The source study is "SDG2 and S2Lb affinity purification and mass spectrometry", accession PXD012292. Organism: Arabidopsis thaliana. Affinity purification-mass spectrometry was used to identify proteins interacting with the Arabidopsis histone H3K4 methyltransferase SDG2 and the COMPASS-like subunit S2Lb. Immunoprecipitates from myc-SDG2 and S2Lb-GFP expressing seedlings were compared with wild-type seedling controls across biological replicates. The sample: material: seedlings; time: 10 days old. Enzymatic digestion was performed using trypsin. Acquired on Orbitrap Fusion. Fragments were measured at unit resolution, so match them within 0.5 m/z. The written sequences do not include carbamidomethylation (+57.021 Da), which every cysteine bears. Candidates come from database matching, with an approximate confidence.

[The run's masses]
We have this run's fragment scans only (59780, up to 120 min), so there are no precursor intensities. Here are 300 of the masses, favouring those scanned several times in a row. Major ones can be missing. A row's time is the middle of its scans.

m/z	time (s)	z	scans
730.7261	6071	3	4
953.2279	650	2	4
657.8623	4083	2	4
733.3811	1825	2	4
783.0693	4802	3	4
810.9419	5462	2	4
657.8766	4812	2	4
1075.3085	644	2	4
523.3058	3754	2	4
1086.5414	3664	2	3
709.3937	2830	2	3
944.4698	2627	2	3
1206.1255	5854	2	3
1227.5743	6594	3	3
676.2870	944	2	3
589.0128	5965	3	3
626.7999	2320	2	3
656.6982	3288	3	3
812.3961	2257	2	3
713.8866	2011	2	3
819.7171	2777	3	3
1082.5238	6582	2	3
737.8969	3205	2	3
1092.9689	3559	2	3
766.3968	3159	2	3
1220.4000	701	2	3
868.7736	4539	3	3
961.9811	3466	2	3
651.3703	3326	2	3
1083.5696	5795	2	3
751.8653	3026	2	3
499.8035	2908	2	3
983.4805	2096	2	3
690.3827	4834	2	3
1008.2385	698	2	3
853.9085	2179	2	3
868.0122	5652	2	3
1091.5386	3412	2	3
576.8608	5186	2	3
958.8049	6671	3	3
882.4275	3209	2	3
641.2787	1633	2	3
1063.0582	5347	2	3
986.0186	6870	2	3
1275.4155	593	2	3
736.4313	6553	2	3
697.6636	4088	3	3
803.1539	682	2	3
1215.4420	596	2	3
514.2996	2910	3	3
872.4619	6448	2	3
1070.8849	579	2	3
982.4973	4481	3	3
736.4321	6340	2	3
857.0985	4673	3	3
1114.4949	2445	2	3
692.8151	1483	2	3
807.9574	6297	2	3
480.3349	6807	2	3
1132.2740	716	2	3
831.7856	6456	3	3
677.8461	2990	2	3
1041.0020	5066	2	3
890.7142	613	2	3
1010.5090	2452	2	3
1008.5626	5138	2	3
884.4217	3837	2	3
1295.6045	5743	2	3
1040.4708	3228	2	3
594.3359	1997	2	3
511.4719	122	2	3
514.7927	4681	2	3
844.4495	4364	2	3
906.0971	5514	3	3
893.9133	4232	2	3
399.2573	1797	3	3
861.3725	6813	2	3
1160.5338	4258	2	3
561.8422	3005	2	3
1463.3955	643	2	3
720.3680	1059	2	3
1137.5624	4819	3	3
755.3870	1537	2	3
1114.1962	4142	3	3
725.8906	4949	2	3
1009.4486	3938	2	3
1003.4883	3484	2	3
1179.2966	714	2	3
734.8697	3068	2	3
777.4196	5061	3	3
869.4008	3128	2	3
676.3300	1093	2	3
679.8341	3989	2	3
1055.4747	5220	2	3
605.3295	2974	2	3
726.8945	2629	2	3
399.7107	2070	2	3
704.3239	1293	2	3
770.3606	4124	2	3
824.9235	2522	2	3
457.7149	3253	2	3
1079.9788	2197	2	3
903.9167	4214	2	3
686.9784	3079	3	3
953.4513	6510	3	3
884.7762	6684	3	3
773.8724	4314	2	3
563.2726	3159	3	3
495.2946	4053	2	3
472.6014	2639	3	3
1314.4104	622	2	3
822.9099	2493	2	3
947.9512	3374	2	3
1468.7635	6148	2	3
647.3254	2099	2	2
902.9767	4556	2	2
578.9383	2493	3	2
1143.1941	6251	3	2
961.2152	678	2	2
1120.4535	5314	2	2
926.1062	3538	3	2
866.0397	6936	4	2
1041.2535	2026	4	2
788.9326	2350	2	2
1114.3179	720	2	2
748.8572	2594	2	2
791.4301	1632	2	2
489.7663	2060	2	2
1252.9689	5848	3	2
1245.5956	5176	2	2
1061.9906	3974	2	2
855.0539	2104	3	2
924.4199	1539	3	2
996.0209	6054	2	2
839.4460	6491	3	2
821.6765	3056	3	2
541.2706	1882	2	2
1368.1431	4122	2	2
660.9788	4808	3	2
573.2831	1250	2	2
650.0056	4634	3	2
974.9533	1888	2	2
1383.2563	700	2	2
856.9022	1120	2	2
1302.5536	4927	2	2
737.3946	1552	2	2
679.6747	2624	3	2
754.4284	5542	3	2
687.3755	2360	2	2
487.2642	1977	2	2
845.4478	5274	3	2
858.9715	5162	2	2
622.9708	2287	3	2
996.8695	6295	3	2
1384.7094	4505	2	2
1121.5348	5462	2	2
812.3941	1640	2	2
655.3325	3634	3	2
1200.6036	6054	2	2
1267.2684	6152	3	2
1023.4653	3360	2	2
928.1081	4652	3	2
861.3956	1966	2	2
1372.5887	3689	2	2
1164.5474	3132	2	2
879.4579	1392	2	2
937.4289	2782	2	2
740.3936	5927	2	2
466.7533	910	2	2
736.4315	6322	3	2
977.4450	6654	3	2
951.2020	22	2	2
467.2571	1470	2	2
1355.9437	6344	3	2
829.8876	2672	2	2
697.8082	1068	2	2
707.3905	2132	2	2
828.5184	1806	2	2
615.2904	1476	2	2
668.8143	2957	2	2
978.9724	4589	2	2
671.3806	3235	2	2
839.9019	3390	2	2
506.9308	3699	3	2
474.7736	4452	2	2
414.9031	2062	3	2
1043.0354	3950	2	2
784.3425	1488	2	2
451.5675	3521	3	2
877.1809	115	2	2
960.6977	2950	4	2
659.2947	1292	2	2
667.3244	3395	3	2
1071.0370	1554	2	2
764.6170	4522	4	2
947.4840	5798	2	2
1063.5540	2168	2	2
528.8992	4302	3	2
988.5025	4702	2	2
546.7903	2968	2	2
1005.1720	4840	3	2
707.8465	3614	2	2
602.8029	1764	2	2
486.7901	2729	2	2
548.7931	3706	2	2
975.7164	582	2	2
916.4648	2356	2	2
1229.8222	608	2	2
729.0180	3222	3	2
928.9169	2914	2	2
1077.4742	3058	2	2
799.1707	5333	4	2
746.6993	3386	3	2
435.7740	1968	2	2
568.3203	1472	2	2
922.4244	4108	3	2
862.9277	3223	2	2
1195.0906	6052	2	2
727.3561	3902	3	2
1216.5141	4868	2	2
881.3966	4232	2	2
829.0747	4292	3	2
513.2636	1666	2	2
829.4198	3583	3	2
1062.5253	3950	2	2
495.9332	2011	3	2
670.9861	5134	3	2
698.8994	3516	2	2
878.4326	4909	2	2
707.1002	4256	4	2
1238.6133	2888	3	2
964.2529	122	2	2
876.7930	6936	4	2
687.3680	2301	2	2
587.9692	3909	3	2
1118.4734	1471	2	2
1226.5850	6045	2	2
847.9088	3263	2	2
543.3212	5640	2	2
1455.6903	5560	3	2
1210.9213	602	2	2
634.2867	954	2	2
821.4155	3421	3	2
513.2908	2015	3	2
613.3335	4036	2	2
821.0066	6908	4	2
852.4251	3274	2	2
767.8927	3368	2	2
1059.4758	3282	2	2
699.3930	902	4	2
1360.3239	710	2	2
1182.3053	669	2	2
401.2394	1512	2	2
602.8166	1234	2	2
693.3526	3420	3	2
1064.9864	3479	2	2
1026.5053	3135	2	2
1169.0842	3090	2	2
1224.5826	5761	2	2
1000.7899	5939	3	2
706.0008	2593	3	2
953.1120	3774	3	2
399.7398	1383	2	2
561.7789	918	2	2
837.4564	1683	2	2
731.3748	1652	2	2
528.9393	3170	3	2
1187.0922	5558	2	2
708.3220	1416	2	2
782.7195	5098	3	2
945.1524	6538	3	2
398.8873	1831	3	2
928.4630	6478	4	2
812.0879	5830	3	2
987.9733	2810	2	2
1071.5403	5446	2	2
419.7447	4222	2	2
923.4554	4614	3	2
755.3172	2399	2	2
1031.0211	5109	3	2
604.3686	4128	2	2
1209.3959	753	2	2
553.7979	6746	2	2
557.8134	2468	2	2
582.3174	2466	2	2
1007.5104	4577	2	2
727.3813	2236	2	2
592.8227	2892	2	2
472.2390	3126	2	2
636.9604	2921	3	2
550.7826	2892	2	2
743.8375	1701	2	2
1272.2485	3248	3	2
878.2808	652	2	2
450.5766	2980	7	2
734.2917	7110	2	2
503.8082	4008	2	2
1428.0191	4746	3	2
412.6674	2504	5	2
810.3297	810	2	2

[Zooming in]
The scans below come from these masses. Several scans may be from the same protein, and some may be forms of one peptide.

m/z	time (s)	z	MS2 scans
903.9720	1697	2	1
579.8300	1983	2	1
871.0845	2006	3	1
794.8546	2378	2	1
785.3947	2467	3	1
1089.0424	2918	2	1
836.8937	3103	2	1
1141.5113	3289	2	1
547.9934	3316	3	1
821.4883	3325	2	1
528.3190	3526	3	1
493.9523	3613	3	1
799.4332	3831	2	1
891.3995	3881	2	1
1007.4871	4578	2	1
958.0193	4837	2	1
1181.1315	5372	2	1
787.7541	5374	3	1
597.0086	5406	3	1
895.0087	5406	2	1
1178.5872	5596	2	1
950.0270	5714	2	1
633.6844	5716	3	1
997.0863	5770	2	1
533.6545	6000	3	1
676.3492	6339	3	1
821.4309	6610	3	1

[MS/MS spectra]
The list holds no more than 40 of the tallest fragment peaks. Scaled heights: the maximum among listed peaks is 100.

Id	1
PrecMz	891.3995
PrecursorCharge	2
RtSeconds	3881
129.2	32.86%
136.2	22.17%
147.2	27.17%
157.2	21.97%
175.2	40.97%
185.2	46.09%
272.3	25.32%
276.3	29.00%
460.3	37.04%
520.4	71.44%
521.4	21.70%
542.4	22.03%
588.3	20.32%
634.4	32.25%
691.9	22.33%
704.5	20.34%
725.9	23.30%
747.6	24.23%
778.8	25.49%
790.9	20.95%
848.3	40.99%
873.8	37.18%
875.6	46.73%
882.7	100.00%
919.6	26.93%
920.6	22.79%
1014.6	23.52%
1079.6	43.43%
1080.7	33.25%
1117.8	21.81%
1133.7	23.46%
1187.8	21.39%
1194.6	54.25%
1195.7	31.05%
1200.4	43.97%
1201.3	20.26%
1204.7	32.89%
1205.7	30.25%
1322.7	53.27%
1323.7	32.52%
Likeliest peptide: SPFQQDCGDLNPFTR (0.99)
From: Auxin transport protein BIG (BIG, Q9SRU2)
Marked peaks: a2 or y1-H2O at 157.2; y1 at 175.2; b2 at 185.2; y2 at 276.3; b4 at 460.3; y4 at 520.4; y4 13C at 521.4; b5 at 588.3; y5 at 634.4; y12++ at 725.9; y6 at 747.6; y14++ at 848.3; parent-H2O++ at 882.7; y8 at 919.6; y9 at 1079.6; y9 13C at 1080.7; y10 at 1194.6; y10 13C at 1195.7; y11 at 1322.7; y11 13C at 1323.7

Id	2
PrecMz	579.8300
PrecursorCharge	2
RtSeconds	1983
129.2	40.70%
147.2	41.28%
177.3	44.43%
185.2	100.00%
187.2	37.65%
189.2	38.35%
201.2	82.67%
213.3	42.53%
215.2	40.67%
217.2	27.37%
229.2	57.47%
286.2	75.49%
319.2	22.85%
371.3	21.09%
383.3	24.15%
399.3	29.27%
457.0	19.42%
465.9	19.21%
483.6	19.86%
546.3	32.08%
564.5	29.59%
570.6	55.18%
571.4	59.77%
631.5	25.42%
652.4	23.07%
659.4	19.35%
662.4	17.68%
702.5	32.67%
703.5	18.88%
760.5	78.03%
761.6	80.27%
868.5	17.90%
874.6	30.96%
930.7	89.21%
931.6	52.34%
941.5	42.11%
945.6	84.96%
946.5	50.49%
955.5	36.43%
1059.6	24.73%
Likeliest peptide: VEGLTIYHVK (0.99)
From: Protein PHOSPHATE STARVATION RESPONSE 1 (PHR1, Q94CL7) (or a close relative)
Marked peaks: y1-H2O at 129.2; y1 at 147.2; a2 at 201.2; b2 at 229.2; b3 at 286.2; a4 at 371.3; y3 at 383.3; b4 at 399.3; y8++ at 465.9; y4 at 546.3; parent-H2O++ at 570.6; y5 at 659.4; y6 at 760.5; y8 at 930.7; y8 13C at 931.6; y9 at 1059.6

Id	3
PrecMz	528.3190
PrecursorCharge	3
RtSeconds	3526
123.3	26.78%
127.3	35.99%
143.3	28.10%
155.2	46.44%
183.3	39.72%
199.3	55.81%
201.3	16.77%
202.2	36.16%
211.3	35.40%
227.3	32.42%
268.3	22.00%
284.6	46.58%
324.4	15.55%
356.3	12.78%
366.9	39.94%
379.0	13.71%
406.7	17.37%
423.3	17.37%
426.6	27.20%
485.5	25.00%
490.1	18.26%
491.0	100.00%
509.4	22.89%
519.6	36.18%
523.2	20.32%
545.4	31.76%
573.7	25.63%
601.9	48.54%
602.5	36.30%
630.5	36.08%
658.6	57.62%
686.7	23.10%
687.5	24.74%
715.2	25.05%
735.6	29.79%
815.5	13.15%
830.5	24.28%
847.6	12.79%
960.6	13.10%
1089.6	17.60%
Likeliest peptide: LPLITVVDTKDQLK (0.99)
From: Transducin/WD40 repeat-like superfamily protein (TWD40-1, F4J0P2)
Marked peaks: a2 at 183.3; b2 at 211.3; b3 at 324.4; y6++ at 366.9; b8++ at 426.6; y13+++ at 491.0; y9++ at 523.2; y10++ at 573.7; y11++ at 630.5; y12++ at 686.7; y13++ at 735.6; y7 at 847.6

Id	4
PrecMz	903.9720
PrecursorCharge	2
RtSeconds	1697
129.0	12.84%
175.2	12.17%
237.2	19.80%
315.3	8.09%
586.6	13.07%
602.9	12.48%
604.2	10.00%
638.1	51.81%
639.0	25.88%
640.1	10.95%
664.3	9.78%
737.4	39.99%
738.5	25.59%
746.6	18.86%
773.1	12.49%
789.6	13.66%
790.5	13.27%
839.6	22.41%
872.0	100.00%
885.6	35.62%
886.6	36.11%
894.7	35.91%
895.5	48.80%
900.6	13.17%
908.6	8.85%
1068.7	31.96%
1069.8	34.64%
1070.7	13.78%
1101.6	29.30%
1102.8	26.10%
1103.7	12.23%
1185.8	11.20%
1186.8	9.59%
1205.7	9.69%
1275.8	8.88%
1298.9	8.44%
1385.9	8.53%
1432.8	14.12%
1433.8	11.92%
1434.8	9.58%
Likeliest peptide: VHNASLSAQPALVENEK (0.90)
From: 26S proteasome non-ATPase regulatory subunit 13 homolog B (RPN9B, Q8GYA6)
Marked peaks: y1-H2O at 129.0; b2 at 237.2; b6-H2O at 604.2; parent-H2O++ at 894.7; b9 at 908.6; y11 at 1185.8; y11 13C at 1186.8; y12 at 1298.9; y13 at 1385.9

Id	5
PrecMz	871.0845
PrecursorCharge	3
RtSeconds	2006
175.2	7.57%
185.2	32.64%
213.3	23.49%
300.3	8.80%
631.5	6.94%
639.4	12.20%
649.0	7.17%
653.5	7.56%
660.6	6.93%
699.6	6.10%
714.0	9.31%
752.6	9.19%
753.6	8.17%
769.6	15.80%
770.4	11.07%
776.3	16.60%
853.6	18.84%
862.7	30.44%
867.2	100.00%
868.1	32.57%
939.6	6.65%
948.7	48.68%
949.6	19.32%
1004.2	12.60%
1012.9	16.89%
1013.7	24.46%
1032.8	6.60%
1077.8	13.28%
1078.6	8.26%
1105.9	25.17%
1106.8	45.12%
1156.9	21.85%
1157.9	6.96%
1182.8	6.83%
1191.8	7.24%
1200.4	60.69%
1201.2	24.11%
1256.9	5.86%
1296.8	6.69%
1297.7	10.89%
Likeliest peptide: VLSTGEEYPTNSLDSEHIHQAQR (0.99)
From: hypothetical protein (AT9943_LOCUS15273, A0A7G2EYQ5)
Marked peaks: y1 at 175.2; a2 at 185.2; b2 at 213.3; b3 at 300.3; y5 at 639.4; y6 at 752.6; y15++ at 867.2; y16-H2O++ at 939.6; y16++ at 948.7; y17-H2O++ at 1004.2; y17++ at 1012.9; y18++ or b10 at 1077.8; y19++ or y9 at 1105.9; y20++ at 1156.9; y21++ at 1200.4; y22++ at 1256.9

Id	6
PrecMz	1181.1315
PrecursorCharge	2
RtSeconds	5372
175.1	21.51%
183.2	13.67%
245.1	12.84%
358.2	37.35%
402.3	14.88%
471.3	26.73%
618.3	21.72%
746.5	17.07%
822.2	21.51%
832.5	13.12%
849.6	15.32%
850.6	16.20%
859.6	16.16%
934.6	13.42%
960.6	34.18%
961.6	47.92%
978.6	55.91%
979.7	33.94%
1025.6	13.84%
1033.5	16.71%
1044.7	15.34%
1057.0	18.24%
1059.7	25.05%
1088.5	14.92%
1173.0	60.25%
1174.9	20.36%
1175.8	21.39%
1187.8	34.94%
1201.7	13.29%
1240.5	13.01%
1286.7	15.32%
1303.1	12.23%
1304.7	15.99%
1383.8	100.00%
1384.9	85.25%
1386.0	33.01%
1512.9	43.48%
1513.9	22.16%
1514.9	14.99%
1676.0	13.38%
Likeliest peptide: LPFITNYEPVQVTLQTDQVR (0.99)
From: hypothetical protein (AN1_LOCUS7394, A0A654ERL1)
Marked peaks: y1 at 175.1; a2 at 183.2; b3 at 358.2; y3 at 402.3; b4 at 471.3; y5 at 618.3; y6 at 746.5; b7-NH3 at 832.5; b7 at 849.6; y7 at 859.6; y8 at 960.6; b8-NH3 at 961.6; b8 at 978.6; b8 13C at 979.7; y9 at 1059.7; b10 at 1174.9; y10 at 1187.8; y11 at 1286.7; y12 at 1383.8; y12 13C at 1384.9; y13 at 1512.9; y13 13C at 1513.9; y14 at 1676.0

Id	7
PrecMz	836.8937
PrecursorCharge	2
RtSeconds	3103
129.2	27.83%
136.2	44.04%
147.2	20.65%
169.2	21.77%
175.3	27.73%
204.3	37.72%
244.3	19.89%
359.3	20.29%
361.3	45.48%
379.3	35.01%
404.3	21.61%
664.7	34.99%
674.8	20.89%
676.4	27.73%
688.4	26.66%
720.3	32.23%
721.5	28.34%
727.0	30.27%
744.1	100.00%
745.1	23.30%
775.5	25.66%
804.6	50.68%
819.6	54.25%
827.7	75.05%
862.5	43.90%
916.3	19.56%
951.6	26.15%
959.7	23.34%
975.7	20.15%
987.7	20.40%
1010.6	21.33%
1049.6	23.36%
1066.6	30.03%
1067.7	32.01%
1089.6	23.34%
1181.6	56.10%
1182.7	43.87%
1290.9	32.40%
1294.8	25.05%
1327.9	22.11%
Likeliest peptide: YTNLDDFQNSASLGK (0.99)
From: Intermediate cleaving peptidase 55, mitochondrial (ICP55, F4HZG9)
Marked peaks: y1-H2O at 129.2; y1 at 147.2; y2 at 204.3; b3-H2O at 361.3; b3 at 379.3; y4 at 404.3; y7 at 676.4; y8 at 804.6; parent-H2O++ at 827.7; y9 at 951.6; y10-NH3 at 1049.6; y10 at 1066.6; y11 at 1181.6; y11 13C at 1182.7; y12 at 1294.8

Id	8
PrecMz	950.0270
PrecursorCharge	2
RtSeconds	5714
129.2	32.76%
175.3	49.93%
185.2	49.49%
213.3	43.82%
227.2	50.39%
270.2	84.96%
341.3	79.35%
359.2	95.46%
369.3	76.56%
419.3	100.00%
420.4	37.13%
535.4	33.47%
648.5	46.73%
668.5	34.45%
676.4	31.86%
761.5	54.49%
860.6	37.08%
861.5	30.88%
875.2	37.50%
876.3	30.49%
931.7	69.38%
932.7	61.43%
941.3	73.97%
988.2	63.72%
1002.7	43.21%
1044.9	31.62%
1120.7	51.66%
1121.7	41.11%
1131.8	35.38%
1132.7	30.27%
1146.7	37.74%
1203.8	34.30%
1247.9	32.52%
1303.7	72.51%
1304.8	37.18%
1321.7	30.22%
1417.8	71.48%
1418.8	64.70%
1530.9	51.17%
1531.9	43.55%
Likeliest peptide: VIGVLNGDEAAVILQTMR (0.99)
From: Elongator complex protein 1 (ELP1, Q9FNA4)
Marked peaks: y1 at 175.3; a2 at 185.2; b2 at 213.3; b3 at 270.2; b4 at 369.3; y4 at 535.4; y5 at 648.5; y6 at 761.5; y7 at 860.6; y8 at 931.7; parent-H2O++ at 941.3; y9 at 1002.7; b12-H2O at 1120.7; b12-H2O 13C at 1121.7; y10 at 1131.8; y10 13C at 1132.7; y12 at 1303.7; y12 13C at 1304.8; y13 at 1417.8; y13 13C at 1418.8; y14 at 1530.9; y14 13C at 1531.9

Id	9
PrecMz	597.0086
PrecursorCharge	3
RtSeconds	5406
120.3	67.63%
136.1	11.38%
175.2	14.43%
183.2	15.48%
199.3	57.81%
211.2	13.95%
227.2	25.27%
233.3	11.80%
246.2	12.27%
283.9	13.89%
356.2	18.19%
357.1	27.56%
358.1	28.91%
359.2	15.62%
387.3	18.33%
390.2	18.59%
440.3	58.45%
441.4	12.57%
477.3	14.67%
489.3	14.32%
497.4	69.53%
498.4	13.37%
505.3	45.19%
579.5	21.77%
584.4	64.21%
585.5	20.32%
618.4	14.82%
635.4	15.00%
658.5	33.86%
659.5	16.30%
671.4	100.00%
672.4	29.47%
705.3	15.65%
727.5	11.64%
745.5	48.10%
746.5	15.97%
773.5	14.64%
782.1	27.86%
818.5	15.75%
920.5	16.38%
Likeliest peptide: LIPYEVESLSGTLVLR (0.90)
From: Protein unc-13 homolog (PATROL1, Q8RX56)
Marked peaks: Imm-Y at 136.1; y1 at 175.2; a2 at 199.3; b2 at 227.2; y3 at 387.3; y6 at 658.5; y6 13C at 659.5; y7-H2O at 727.5; y7 at 745.5; y7 13C at 746.5; y14++ at 782.1

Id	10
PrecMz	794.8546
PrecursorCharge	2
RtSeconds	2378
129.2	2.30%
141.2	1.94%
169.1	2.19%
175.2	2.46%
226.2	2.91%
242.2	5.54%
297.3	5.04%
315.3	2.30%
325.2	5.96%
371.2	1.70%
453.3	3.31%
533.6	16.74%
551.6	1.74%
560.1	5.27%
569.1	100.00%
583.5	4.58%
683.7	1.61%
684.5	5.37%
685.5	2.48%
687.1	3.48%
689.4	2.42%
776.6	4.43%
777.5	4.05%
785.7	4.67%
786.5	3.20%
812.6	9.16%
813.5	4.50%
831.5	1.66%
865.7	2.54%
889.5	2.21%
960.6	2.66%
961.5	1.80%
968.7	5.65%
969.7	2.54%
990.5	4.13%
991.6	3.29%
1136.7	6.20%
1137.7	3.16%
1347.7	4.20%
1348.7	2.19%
Likeliest peptide: not identified

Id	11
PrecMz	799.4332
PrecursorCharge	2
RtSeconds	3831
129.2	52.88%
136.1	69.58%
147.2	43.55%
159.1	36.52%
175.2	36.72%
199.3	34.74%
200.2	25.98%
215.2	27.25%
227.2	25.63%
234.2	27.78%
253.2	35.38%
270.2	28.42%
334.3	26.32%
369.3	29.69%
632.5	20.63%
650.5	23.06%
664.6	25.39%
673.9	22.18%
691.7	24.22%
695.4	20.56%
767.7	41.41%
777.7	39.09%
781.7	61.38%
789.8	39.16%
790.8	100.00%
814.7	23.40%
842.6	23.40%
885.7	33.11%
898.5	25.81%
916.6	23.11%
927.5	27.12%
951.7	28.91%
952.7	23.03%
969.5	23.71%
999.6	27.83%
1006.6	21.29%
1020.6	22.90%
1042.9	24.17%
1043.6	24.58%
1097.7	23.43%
Likeliest peptide: LRPSDLLGVYSYSK (0.90)
From: Auxin transport protein BIG (BIG, Q9SRU2)
Marked peaks: y1-H2O at 129.2; Imm-Y at 136.1; y1 at 147.2; y2 at 234.2; b2-NH3 at 253.2; b2 at 270.2; parent-H2O++ at 790.8; y8-H2O at 898.5; y8 at 916.6; b9 at 951.7; b10-NH3 at 1097.7

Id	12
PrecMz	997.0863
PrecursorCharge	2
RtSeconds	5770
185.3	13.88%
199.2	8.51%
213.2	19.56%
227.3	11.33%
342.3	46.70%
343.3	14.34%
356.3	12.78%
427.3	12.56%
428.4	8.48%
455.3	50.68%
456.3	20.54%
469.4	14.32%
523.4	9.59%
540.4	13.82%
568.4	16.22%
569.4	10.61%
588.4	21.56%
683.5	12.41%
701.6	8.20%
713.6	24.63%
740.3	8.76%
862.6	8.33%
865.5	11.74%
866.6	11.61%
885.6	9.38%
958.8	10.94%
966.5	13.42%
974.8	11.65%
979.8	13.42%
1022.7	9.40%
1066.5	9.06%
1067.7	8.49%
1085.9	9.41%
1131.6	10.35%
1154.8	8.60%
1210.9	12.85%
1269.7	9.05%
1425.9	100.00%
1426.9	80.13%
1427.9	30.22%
Likeliest peptide: LVELLPENSLAIISSAPVK (0.99)
From: Intermediate cleaving peptidase 55, mitochondrial (ICP55, F4HZG9)
Marked peaks: a2 at 185.3; b2 at 213.2; b3 at 342.3; a4 at 427.3; b4 at 455.3; b4 13C at 456.3; a5 at 540.4; b5 at 568.4; y6 at 588.4; y7-H2O at 683.5; y7 at 701.6; y14++ at 713.6; y9 at 885.6; y14 at 1425.9; y14 13C at 1426.9

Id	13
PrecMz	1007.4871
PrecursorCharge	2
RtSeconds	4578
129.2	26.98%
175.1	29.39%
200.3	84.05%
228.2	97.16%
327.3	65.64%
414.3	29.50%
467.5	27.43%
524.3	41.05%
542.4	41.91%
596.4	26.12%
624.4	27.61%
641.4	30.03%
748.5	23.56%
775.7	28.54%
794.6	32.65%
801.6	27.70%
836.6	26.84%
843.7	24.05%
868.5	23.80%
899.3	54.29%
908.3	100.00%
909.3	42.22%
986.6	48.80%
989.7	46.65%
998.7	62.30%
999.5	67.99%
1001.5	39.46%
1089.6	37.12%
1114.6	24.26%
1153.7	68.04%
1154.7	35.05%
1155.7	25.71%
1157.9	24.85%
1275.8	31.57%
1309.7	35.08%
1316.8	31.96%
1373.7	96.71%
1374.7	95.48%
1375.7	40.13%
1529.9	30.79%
Likeliest peptide: NIVSAGVGYFPDCM(ox)NLIK (0.90)
From: Elongator complex protein 1 (ELP1, Q9FNA4)
Marked peaks: y1-H2O at 129.2; a2 at 200.3; b2 at 228.2; b3 at 327.3; b4 at 414.3; b5-H2O at 467.5; b6-H2O at 524.3; b6 at 542.4; b7-NH3 at 624.4; b7 at 641.4; y6 at 794.6; parent-H2O++ at 998.7; y9 at 1153.7; y9 13C at 1154.7; y10 at 1316.8; y11 at 1373.7; y11 13C at 1374.7; y13 at 1529.9

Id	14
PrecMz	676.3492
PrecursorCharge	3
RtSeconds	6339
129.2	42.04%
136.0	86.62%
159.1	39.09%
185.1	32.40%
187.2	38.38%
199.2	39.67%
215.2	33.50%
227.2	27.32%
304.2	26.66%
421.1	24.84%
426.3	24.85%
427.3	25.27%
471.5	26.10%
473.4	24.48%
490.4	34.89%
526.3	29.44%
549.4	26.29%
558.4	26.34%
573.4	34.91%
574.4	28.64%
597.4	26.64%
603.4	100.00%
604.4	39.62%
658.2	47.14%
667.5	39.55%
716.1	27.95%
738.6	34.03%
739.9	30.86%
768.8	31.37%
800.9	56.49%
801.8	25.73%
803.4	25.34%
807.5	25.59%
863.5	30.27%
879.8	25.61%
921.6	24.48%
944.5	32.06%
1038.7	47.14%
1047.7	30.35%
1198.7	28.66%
Likeliest peptide: FSSVQEELYDLILQTNK (0.99)
From: Intermediate cleaving peptidase 55, mitochondrial (ICP55, F4HZG9)
Marked peaks: y1-H2O at 129.2; Imm-Y at 136.0; b3-H2O at 304.2; b4 at 421.1; y4 at 490.4; b5 at 549.4; y5 at 603.4; y5 13C at 604.4; y12++ at 739.9; b7 at 807.5; y8 at 944.5; b10 at 1198.7

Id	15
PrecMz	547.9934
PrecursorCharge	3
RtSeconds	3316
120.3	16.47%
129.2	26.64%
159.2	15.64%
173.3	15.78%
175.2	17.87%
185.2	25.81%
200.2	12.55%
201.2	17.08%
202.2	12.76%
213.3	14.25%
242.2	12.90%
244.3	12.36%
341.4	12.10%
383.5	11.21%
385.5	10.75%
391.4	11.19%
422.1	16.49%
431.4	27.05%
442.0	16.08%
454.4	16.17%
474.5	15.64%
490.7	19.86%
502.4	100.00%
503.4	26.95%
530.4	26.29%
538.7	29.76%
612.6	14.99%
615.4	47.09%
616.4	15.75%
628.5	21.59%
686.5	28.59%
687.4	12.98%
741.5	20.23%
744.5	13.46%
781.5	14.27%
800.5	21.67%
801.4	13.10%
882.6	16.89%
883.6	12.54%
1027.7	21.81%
Likeliest peptide: KLVLSSITNALAQQR (0.99)
From: Elongator complex protein 1 (ELP1, Q9FNA4)
Marked peaks: y1 at 175.2; b2 at 242.2; b3 at 341.4; b8++ at 422.1; y3 at 431.4; b4 at 454.4; y4 at 502.4; y4 13C at 503.4; y5 at 615.4; y5 13C at 616.4; b6 at 628.5; y6 at 686.5; y6 13C at 687.4; b7 at 741.5; y7 at 800.5; y7 13C at 801.4; b10 at 1027.7

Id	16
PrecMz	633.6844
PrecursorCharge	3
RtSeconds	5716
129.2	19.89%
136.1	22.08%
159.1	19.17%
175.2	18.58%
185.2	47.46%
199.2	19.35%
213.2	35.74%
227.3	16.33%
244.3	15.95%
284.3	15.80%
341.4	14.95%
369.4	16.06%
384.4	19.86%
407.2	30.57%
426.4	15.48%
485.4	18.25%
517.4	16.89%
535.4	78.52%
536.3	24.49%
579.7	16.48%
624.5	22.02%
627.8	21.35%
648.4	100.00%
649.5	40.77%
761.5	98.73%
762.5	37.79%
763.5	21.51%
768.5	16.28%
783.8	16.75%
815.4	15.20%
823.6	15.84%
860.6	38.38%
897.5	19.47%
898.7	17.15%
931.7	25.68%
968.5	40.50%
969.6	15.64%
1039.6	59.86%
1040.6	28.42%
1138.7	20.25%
Same neutral mass as scan 8, at another charge and at about the same time. Recurring here: scan 8's b2, b4, y1, y4, y5, y6, y7 and y8.
Likeliest peptide: VIGVLNGDEAAVILQTMR (0.99)
From: Elongator complex protein 1 (ELP1, Q9FNA4)
Marked peaks: y1 at 175.2; a2 at 185.2; b2 at 213.2; b4 at 369.4; y3 at 407.2; y4-H2O at 517.4; y4 at 535.4; y4 13C at 536.3; parent-H2O+++ at 627.8; y5 at 648.4; y5 13C at 649.5; y6 at 761.5; y6 13C at 762.5; b8 at 768.5; y15++ at 815.4; y7 at 860.6; b9 at 897.5; y8 at 931.7; b10 at 968.5; b10 13C at 969.6; b11 at 1039.6; b11 13C at 1040.6; b12 at 1138.7

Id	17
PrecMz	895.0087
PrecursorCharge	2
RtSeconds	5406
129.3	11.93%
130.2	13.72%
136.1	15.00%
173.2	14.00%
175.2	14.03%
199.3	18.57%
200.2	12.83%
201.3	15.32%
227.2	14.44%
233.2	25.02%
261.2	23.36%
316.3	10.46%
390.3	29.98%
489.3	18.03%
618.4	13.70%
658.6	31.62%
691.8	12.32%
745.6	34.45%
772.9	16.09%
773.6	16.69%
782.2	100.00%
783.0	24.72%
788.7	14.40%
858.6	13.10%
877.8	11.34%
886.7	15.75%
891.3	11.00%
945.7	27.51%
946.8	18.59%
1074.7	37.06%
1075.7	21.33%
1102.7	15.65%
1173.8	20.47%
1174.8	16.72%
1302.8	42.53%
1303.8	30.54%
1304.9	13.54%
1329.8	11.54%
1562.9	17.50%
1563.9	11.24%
The same neutral mass as scan 9, in a different charge state and at about the same time. The peaks in common include scan 9's b2, y1, y6, y7 and y14++.
Likeliest peptide: LIPYEVESLSGTLVLR (0.99)
From: Protein unc-13 homolog (PATROL1, Q8RX56)
Marked peaks: Imm-Y at 136.1; y1 at 175.2; a2 at 199.3; b2 at 227.2; y6 at 658.6; y7 at 745.6; y14++ at 782.2; y8 at 858.6; y9 at 945.7; y9 13C at 946.8; y10 at 1074.7; y10 13C at 1075.7; y11 at 1173.8; y11 13C at 1174.8; y12 at 1302.8; y12 13C at 1303.8; y14 at 1562.9; y14 13C at 1563.9

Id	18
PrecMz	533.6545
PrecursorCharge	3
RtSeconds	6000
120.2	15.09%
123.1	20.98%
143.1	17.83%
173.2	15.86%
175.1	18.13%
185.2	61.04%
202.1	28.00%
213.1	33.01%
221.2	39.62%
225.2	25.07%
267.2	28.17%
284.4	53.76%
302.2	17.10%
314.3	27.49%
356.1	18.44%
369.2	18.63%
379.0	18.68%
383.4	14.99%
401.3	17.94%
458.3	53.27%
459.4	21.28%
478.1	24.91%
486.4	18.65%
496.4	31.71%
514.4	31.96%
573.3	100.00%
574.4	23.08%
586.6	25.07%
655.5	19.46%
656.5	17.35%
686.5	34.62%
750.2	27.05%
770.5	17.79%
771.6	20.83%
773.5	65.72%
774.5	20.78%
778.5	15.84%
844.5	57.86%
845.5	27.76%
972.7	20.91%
Likeliest peptide: IVTSLLQASLDGLLR (0.99)
From: Protein unc-13 homolog (PATROL1, Q8RX56)
Marked peaks: y1 at 175.1; a2 at 185.2; b2 at 213.1; b3 at 314.3; y3-H2O or b4-H2O at 383.4; y3 or b4 at 401.3; y4 at 458.3; y4 13C at 459.4; b5-H2O at 496.4; b5 at 514.4; y5 at 573.3; y5 13C at 574.4; y6 at 686.5; y7 at 773.5; y7 13C at 774.5; y8 at 844.5; y8 13C at 845.5; y9 at 972.7

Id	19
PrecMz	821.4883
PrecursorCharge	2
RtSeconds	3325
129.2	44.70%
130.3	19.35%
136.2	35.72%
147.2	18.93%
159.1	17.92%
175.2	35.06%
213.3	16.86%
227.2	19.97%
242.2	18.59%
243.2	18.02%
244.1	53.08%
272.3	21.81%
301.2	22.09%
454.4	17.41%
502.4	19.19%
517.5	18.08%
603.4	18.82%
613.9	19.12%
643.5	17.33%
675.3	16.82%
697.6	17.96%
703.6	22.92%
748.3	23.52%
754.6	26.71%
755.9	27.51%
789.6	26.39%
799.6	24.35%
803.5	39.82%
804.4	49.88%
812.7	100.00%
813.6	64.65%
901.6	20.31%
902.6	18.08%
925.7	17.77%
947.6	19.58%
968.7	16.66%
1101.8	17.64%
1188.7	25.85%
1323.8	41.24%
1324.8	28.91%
The same neutral mass as scan 15, at another charge and at about the same time. The peaks in common include scan 15's b2, b4, y1 and y4.
Likeliest peptide: KLVLSSITNALAQQR (0.90)
From: Elongator complex protein 1 (ELP1, Q9FNA4)
Marked peaks: y1 at 175.2; b2 at 242.2; b4 at 454.4; y4 at 502.4; parent-H2O++ at 812.7; y8 at 901.6; y10 at 1101.8; y11 at 1188.7

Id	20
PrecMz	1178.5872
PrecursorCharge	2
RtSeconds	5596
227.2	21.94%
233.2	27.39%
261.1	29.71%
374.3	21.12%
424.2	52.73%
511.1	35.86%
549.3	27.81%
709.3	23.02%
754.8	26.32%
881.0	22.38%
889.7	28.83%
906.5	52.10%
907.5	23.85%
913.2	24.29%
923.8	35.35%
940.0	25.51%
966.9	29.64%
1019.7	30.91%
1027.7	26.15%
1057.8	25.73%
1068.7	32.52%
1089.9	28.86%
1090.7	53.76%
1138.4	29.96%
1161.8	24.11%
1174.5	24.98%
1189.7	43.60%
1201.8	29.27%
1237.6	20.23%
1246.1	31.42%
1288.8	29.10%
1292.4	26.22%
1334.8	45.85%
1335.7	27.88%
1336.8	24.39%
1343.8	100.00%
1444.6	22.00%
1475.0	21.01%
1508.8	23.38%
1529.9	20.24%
Likeliest peptide: M(ox)LYSPTSSNAVVAILEDCTIR (0.90)
From: Transducin/WD40 repeat-like superfamily protein (TWD40-1, F4J0P2)
Marked peaks: a2 at 233.2; b2 at 261.1; b3 at 424.2; b4 at 511.1; y4 at 549.3; b6 at 709.3; y7 at 906.5; y7 13C at 907.5; y17++ at 923.8; y8 at 1019.7; b10 at 1068.7; y9 at 1090.7; y10 at 1189.7; y11 at 1288.8

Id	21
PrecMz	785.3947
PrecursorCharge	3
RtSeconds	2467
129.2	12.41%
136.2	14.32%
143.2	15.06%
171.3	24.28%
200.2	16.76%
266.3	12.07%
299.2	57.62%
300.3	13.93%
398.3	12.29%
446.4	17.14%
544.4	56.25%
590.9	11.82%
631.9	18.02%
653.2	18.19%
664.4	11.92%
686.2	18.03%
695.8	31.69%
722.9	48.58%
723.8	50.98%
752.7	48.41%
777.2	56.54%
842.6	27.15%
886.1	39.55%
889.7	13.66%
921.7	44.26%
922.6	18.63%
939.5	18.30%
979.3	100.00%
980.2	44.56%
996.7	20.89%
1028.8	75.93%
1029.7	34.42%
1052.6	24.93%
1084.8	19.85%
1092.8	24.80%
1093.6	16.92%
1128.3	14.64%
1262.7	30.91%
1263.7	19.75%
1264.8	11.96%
Likeliest peptide: VAQVDASGVHKPLICGLDDM(ox)GR (0.99)
From: Elongator complex protein 1 (ELP1, Q9FNA4)
Marked peaks: a2 at 143.2; b2 at 171.3; b3 at 299.2; b4 at 398.3; y11++ at 631.9; y18+++ at 653.2; y19+++ at 686.2; y12++ at 695.8; y21+++ at 752.7; y15++ at 842.6; y16++ at 886.1; y17++ at 921.7; y8 at 939.5; y18++ at 979.3; y19++ at 1028.8; y9 at 1052.6; y20++ or b11 at 1092.8; y21++ at 1128.3; y11 at 1262.7; y11 13C at 1263.7

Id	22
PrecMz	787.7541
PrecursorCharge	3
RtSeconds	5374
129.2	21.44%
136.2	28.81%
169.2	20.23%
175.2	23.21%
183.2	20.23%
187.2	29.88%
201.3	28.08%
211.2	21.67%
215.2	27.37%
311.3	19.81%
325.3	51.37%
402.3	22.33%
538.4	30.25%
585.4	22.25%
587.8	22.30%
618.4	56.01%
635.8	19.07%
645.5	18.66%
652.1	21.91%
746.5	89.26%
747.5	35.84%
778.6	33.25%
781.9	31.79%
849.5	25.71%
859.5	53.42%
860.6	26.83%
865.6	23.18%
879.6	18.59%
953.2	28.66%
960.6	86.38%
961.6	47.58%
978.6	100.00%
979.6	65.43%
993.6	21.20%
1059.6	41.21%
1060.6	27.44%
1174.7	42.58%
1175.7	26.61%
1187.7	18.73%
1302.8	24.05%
Same neutral mass as scan 6, at another charge and at about the same time. Shared peaks include that scan's y1, y3, y5, y6, y7, y8, y9 and y10.
Likeliest peptide: LPFITNYEPVQVTLQTDQVR (0.99)
From: hypothetical protein (AN1_LOCUS7394, A0A654ERL1)
Marked peaks: Imm-Y at 136.2; y1 at 175.2; a2 at 183.2; b2 at 211.2; y3 at 402.3; b9++ at 538.4; y10-H2O++ at 585.4; b10++ at 587.8; y5 at 618.4; b11++ at 652.1; y6 at 746.5; y6 13C at 747.5; parent-H2O+++ at 781.9; b7 at 849.5; y7 at 859.5; y7 13C at 860.6; y8 at 960.6; y8 13C at 961.6; b8 at 978.6; b8 13C at 979.6; y17-H2O++ at 993.6; y9 at 1059.6; y9 13C at 1060.6; b10 at 1174.7; b10 13C at 1175.7; y10 at 1187.7; b11 at 1302.8

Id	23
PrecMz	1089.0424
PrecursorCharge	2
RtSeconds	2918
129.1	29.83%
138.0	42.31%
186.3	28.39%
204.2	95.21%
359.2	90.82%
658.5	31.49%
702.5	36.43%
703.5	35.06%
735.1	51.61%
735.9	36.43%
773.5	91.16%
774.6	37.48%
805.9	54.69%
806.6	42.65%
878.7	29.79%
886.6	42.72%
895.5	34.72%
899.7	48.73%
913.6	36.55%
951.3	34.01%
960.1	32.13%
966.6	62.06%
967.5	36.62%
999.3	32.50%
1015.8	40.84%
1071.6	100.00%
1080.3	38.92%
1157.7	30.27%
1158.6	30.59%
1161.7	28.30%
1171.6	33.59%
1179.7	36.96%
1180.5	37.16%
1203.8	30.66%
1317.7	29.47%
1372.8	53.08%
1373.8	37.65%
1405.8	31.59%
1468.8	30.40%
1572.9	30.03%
Likeliest peptide: SNQSSTSLTNSALLASNAAPSR (0.90)
From: Auxin transport protein BIG (BIG, Q9SRU2)
Marked peaks: y3 at 359.2; y7 at 702.5; y8 at 773.5; y8 13C at 774.6; a9 at 878.7; y9 at 886.6; parent-H2O++ at 1080.3; y12 at 1157.7; b12-NH3 at 1161.7; y14 at 1372.8; y14 13C at 1373.8; y16 at 1572.9

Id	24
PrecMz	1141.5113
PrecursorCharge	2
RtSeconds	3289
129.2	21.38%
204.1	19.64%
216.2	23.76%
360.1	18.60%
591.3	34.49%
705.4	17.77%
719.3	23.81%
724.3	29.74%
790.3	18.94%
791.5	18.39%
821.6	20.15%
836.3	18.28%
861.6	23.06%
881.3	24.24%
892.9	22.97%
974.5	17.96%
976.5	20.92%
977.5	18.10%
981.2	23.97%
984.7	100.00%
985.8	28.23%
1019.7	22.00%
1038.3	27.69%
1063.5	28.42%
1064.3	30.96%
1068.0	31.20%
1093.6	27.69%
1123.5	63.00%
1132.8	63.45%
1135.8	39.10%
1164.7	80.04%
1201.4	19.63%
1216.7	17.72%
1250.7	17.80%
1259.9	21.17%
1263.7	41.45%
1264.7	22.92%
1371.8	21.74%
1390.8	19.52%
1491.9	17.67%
Likeliest peptide: LNSEAM(ox)EEVVTSDAAQGPFDR (0.99)
From: Protein PHOX3 (PHOX3, F4K487)
Marked peaks: y5 at 591.3; y6 at 719.3; y7 at 790.3; y8 at 861.6; y9 at 976.5; y18++ at 984.7; y10 at 1063.5; parent-H2O++ at 1132.8; y11 at 1164.7; b11-H2O at 1201.4; y12 at 1263.7; y12 13C at 1264.7; y14 at 1491.9

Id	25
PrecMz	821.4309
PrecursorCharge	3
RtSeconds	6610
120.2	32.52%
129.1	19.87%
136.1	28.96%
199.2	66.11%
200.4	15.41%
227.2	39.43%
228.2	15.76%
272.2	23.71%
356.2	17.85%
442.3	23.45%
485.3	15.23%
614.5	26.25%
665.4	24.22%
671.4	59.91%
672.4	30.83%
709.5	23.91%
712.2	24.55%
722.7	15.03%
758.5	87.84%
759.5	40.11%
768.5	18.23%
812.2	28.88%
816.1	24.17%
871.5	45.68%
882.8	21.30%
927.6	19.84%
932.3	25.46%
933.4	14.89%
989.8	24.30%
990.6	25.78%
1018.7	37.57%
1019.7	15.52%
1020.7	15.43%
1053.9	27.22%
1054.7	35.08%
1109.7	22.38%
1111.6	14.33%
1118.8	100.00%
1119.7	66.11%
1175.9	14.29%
Likeliest peptide: LLEEDVEVLKEFFISGGDGLPR (0.99)
From: Protein unc-13 homolog (PATROL1, Q8RX56)
Marked peaks: Imm-F at 120.2; a2 at 199.2; b2 at 227.2; y2 at 272.2; b3 at 356.2; y4 at 442.3; b4 at 485.3; y6 at 614.5; y7 at 671.4; y7 13C at 672.4; y13++ at 712.2; y8 at 758.5; y8 13C at 759.5; y14++ at 768.5; y9 at 871.5; y16++ at 882.8; b8 at 927.6; y17++ at 932.3; y18++ at 989.8; y10 at 1018.7; y10 13C at 1019.7; y19++ at 1053.9; y20-H2O++ at 1109.7; y20++ at 1118.8

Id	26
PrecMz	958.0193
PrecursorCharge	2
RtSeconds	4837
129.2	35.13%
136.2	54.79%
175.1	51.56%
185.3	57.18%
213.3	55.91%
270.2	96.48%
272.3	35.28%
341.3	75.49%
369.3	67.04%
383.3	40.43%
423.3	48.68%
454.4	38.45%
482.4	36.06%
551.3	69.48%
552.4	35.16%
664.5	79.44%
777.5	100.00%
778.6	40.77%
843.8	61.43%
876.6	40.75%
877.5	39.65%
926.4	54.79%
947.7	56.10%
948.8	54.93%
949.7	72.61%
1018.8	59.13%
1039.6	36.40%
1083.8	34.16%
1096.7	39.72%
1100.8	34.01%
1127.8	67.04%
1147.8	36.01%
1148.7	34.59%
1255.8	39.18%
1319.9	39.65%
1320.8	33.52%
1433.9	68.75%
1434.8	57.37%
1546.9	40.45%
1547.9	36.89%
Against scan 8, the neutral mass is about 15.98 Da heavier. The peaks in common include scan 8's b2, b3, b4 and y1. Moved by the same mass: that scan's y4 to 551.3, y5 to 664.5, y6 to 777.5, y7 to 876.6, y8 to 947.7.
Likeliest peptide: VIGVLNGDEAAVILQTM(ox)R (0.99)
From: Elongator complex protein 1 (ELP1, Q9FNA4)
Marked peaks: y1 at 175.1; a2 at 185.3; b2 at 213.3; b3 at 270.2; b4 at 369.3; y3 at 423.3; b5 at 482.4; y4 at 551.3; y5 at 664.5; y6 at 777.5; y6 13C at 778.6; y7 at 876.6; y8 at 947.7; y9 at 1018.8; b11 at 1039.6; y10 at 1147.8; y12 at 1319.9; y12 13C at 1320.8; y13 at 1433.9; y13 13C at 1434.8; y14 at 1546.9; y14 13C at 1547.9

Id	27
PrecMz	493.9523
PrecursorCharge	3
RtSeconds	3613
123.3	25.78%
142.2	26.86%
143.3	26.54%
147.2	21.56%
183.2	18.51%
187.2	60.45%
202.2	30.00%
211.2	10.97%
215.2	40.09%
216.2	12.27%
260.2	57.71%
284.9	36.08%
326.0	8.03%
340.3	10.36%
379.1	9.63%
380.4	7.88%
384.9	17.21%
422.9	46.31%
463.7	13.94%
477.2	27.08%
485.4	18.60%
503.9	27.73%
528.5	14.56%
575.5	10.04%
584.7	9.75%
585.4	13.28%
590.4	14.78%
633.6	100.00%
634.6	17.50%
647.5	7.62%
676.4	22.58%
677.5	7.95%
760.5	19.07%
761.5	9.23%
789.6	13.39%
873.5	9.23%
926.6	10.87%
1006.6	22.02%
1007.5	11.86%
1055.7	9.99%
Likeliest peptide: LTPLEHITSLDLK (0.99)
From: Protein PHOSPHATE STARVATION RESPONSE 1 (PHR1, Q94CL7)
Marked peaks: y1 at 147.2; a2 at 187.2; b2 at 215.2; y2 at 260.2; y11+++ at 422.9; y8++ at 463.7; y9++ at 528.5; y5 at 575.5; y10++ at 584.7; y11++ at 633.6; y6 at 676.4; y6 13C at 677.5; y7 at 789.6; y8 at 926.6; y9 at 1055.7

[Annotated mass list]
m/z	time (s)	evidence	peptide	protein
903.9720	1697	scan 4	VHNASLSAQPALVENEK	RPN9B
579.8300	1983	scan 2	VEGLTIYHVK	PHR1 (or a close relative)
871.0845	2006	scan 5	VLSTGEEYPTNSLDSEHIHQAQR	hypothetical protein (A0A7G2EYQ5)
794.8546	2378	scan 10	no label	-
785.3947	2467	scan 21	VAQVDASGVHKPLICGLDDM(ox)GR	ELP1
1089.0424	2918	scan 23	SNQSSTSLTNSALLASNAAPSR	BIG
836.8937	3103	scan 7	YTNLDDFQNSASLGK	ICP55
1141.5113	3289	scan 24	LNSEAM(ox)EEVVTSDAAQGPFDR	PHOX3
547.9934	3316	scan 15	KLVLSSITNALAQQR	ELP1
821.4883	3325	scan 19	KLVLSSITNALAQQR	ELP1
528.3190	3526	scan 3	LPLITVVDTKDQLK	TWD40-1
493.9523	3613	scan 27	LTPLEHITSLDLK	PHR1
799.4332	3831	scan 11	LRPSDLLGVYSYSK	BIG
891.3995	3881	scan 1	SPFQQDCGDLNPFTR	BIG
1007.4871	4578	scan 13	NIVSAGVGYFPDCM(ox)NLIK	ELP1
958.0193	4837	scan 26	VIGVLNGDEAAVILQTM(ox)R	ELP1
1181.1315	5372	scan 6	LPFITNYEPVQVTLQTDQVR	hypothetical protein (A0A654ERL1)
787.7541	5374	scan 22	LPFITNYEPVQVTLQTDQVR	hypothetical protein (A0A654ERL1)
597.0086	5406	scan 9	LIPYEVESLSGTLVLR	PATROL1
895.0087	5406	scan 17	LIPYEVESLSGTLVLR	PATROL1
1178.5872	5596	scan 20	M(ox)LYSPTSSNAVVAILEDCTIR	TWD40-1
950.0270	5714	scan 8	VIGVLNGDEAAVILQTMR	ELP1
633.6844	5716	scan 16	VIGVLNGDEAAVILQTMR	ELP1
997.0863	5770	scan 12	LVELLPENSLAIISSAPVK	ICP55
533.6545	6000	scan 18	IVTSLLQASLDGLLR	PATROL1
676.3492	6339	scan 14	FSSVQEELYDLILQTNK	ICP55
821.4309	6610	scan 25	LLEEDVEVLKEFFISGGDGLPR	PATROL1

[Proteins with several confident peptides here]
- Scans 1, 11 and 23: 3 peptides of Auxin transport protein BIG (BIG, Q9SRU2). These scans cover residues 233-247, 4240-4261 and 4710-4723 of its 5098 residues.
- Scans 2 and 27: 2 peptides of Protein PHOSPHATE STARVATION RESPONSE 1 (PHR1, Q94CL7). These scans cover residues 262-271 and 296-308 of its 409 residues. 1 of the peptides could also come from a close relative.
- Scans 3 and 20: 2 peptides of Transducin/WD40 repeat-like superfamily protein (TWD40-1, F4J0P2). These scans cover residues 67-87 and 432-445 of its 1614 residues.
- Scans 7, 12 and 14: 3 peptides of Intermediate cleaving peptidase 55, mitochondrial (ICP55, F4HZG9). These scans cover residues 64-82, 183-197 and 318-334 of its 493 residues.
- Scans 8, 13, 15, 16, 19, 21 and 26: 4 peptides of Elongator complex protein 1 (ELP1, Q9FNA4). These scans cover residues 578-599, 681-698, 708-722 and 948-965 of its 1319 residues.
- Scans 9, 17, 18 and 25: 3 peptides of Protein unc-13 homolog (PATROL1, Q8RX56). These scans cover residues 696-711, 970-984 and 1002-1023 of its 1101 residues.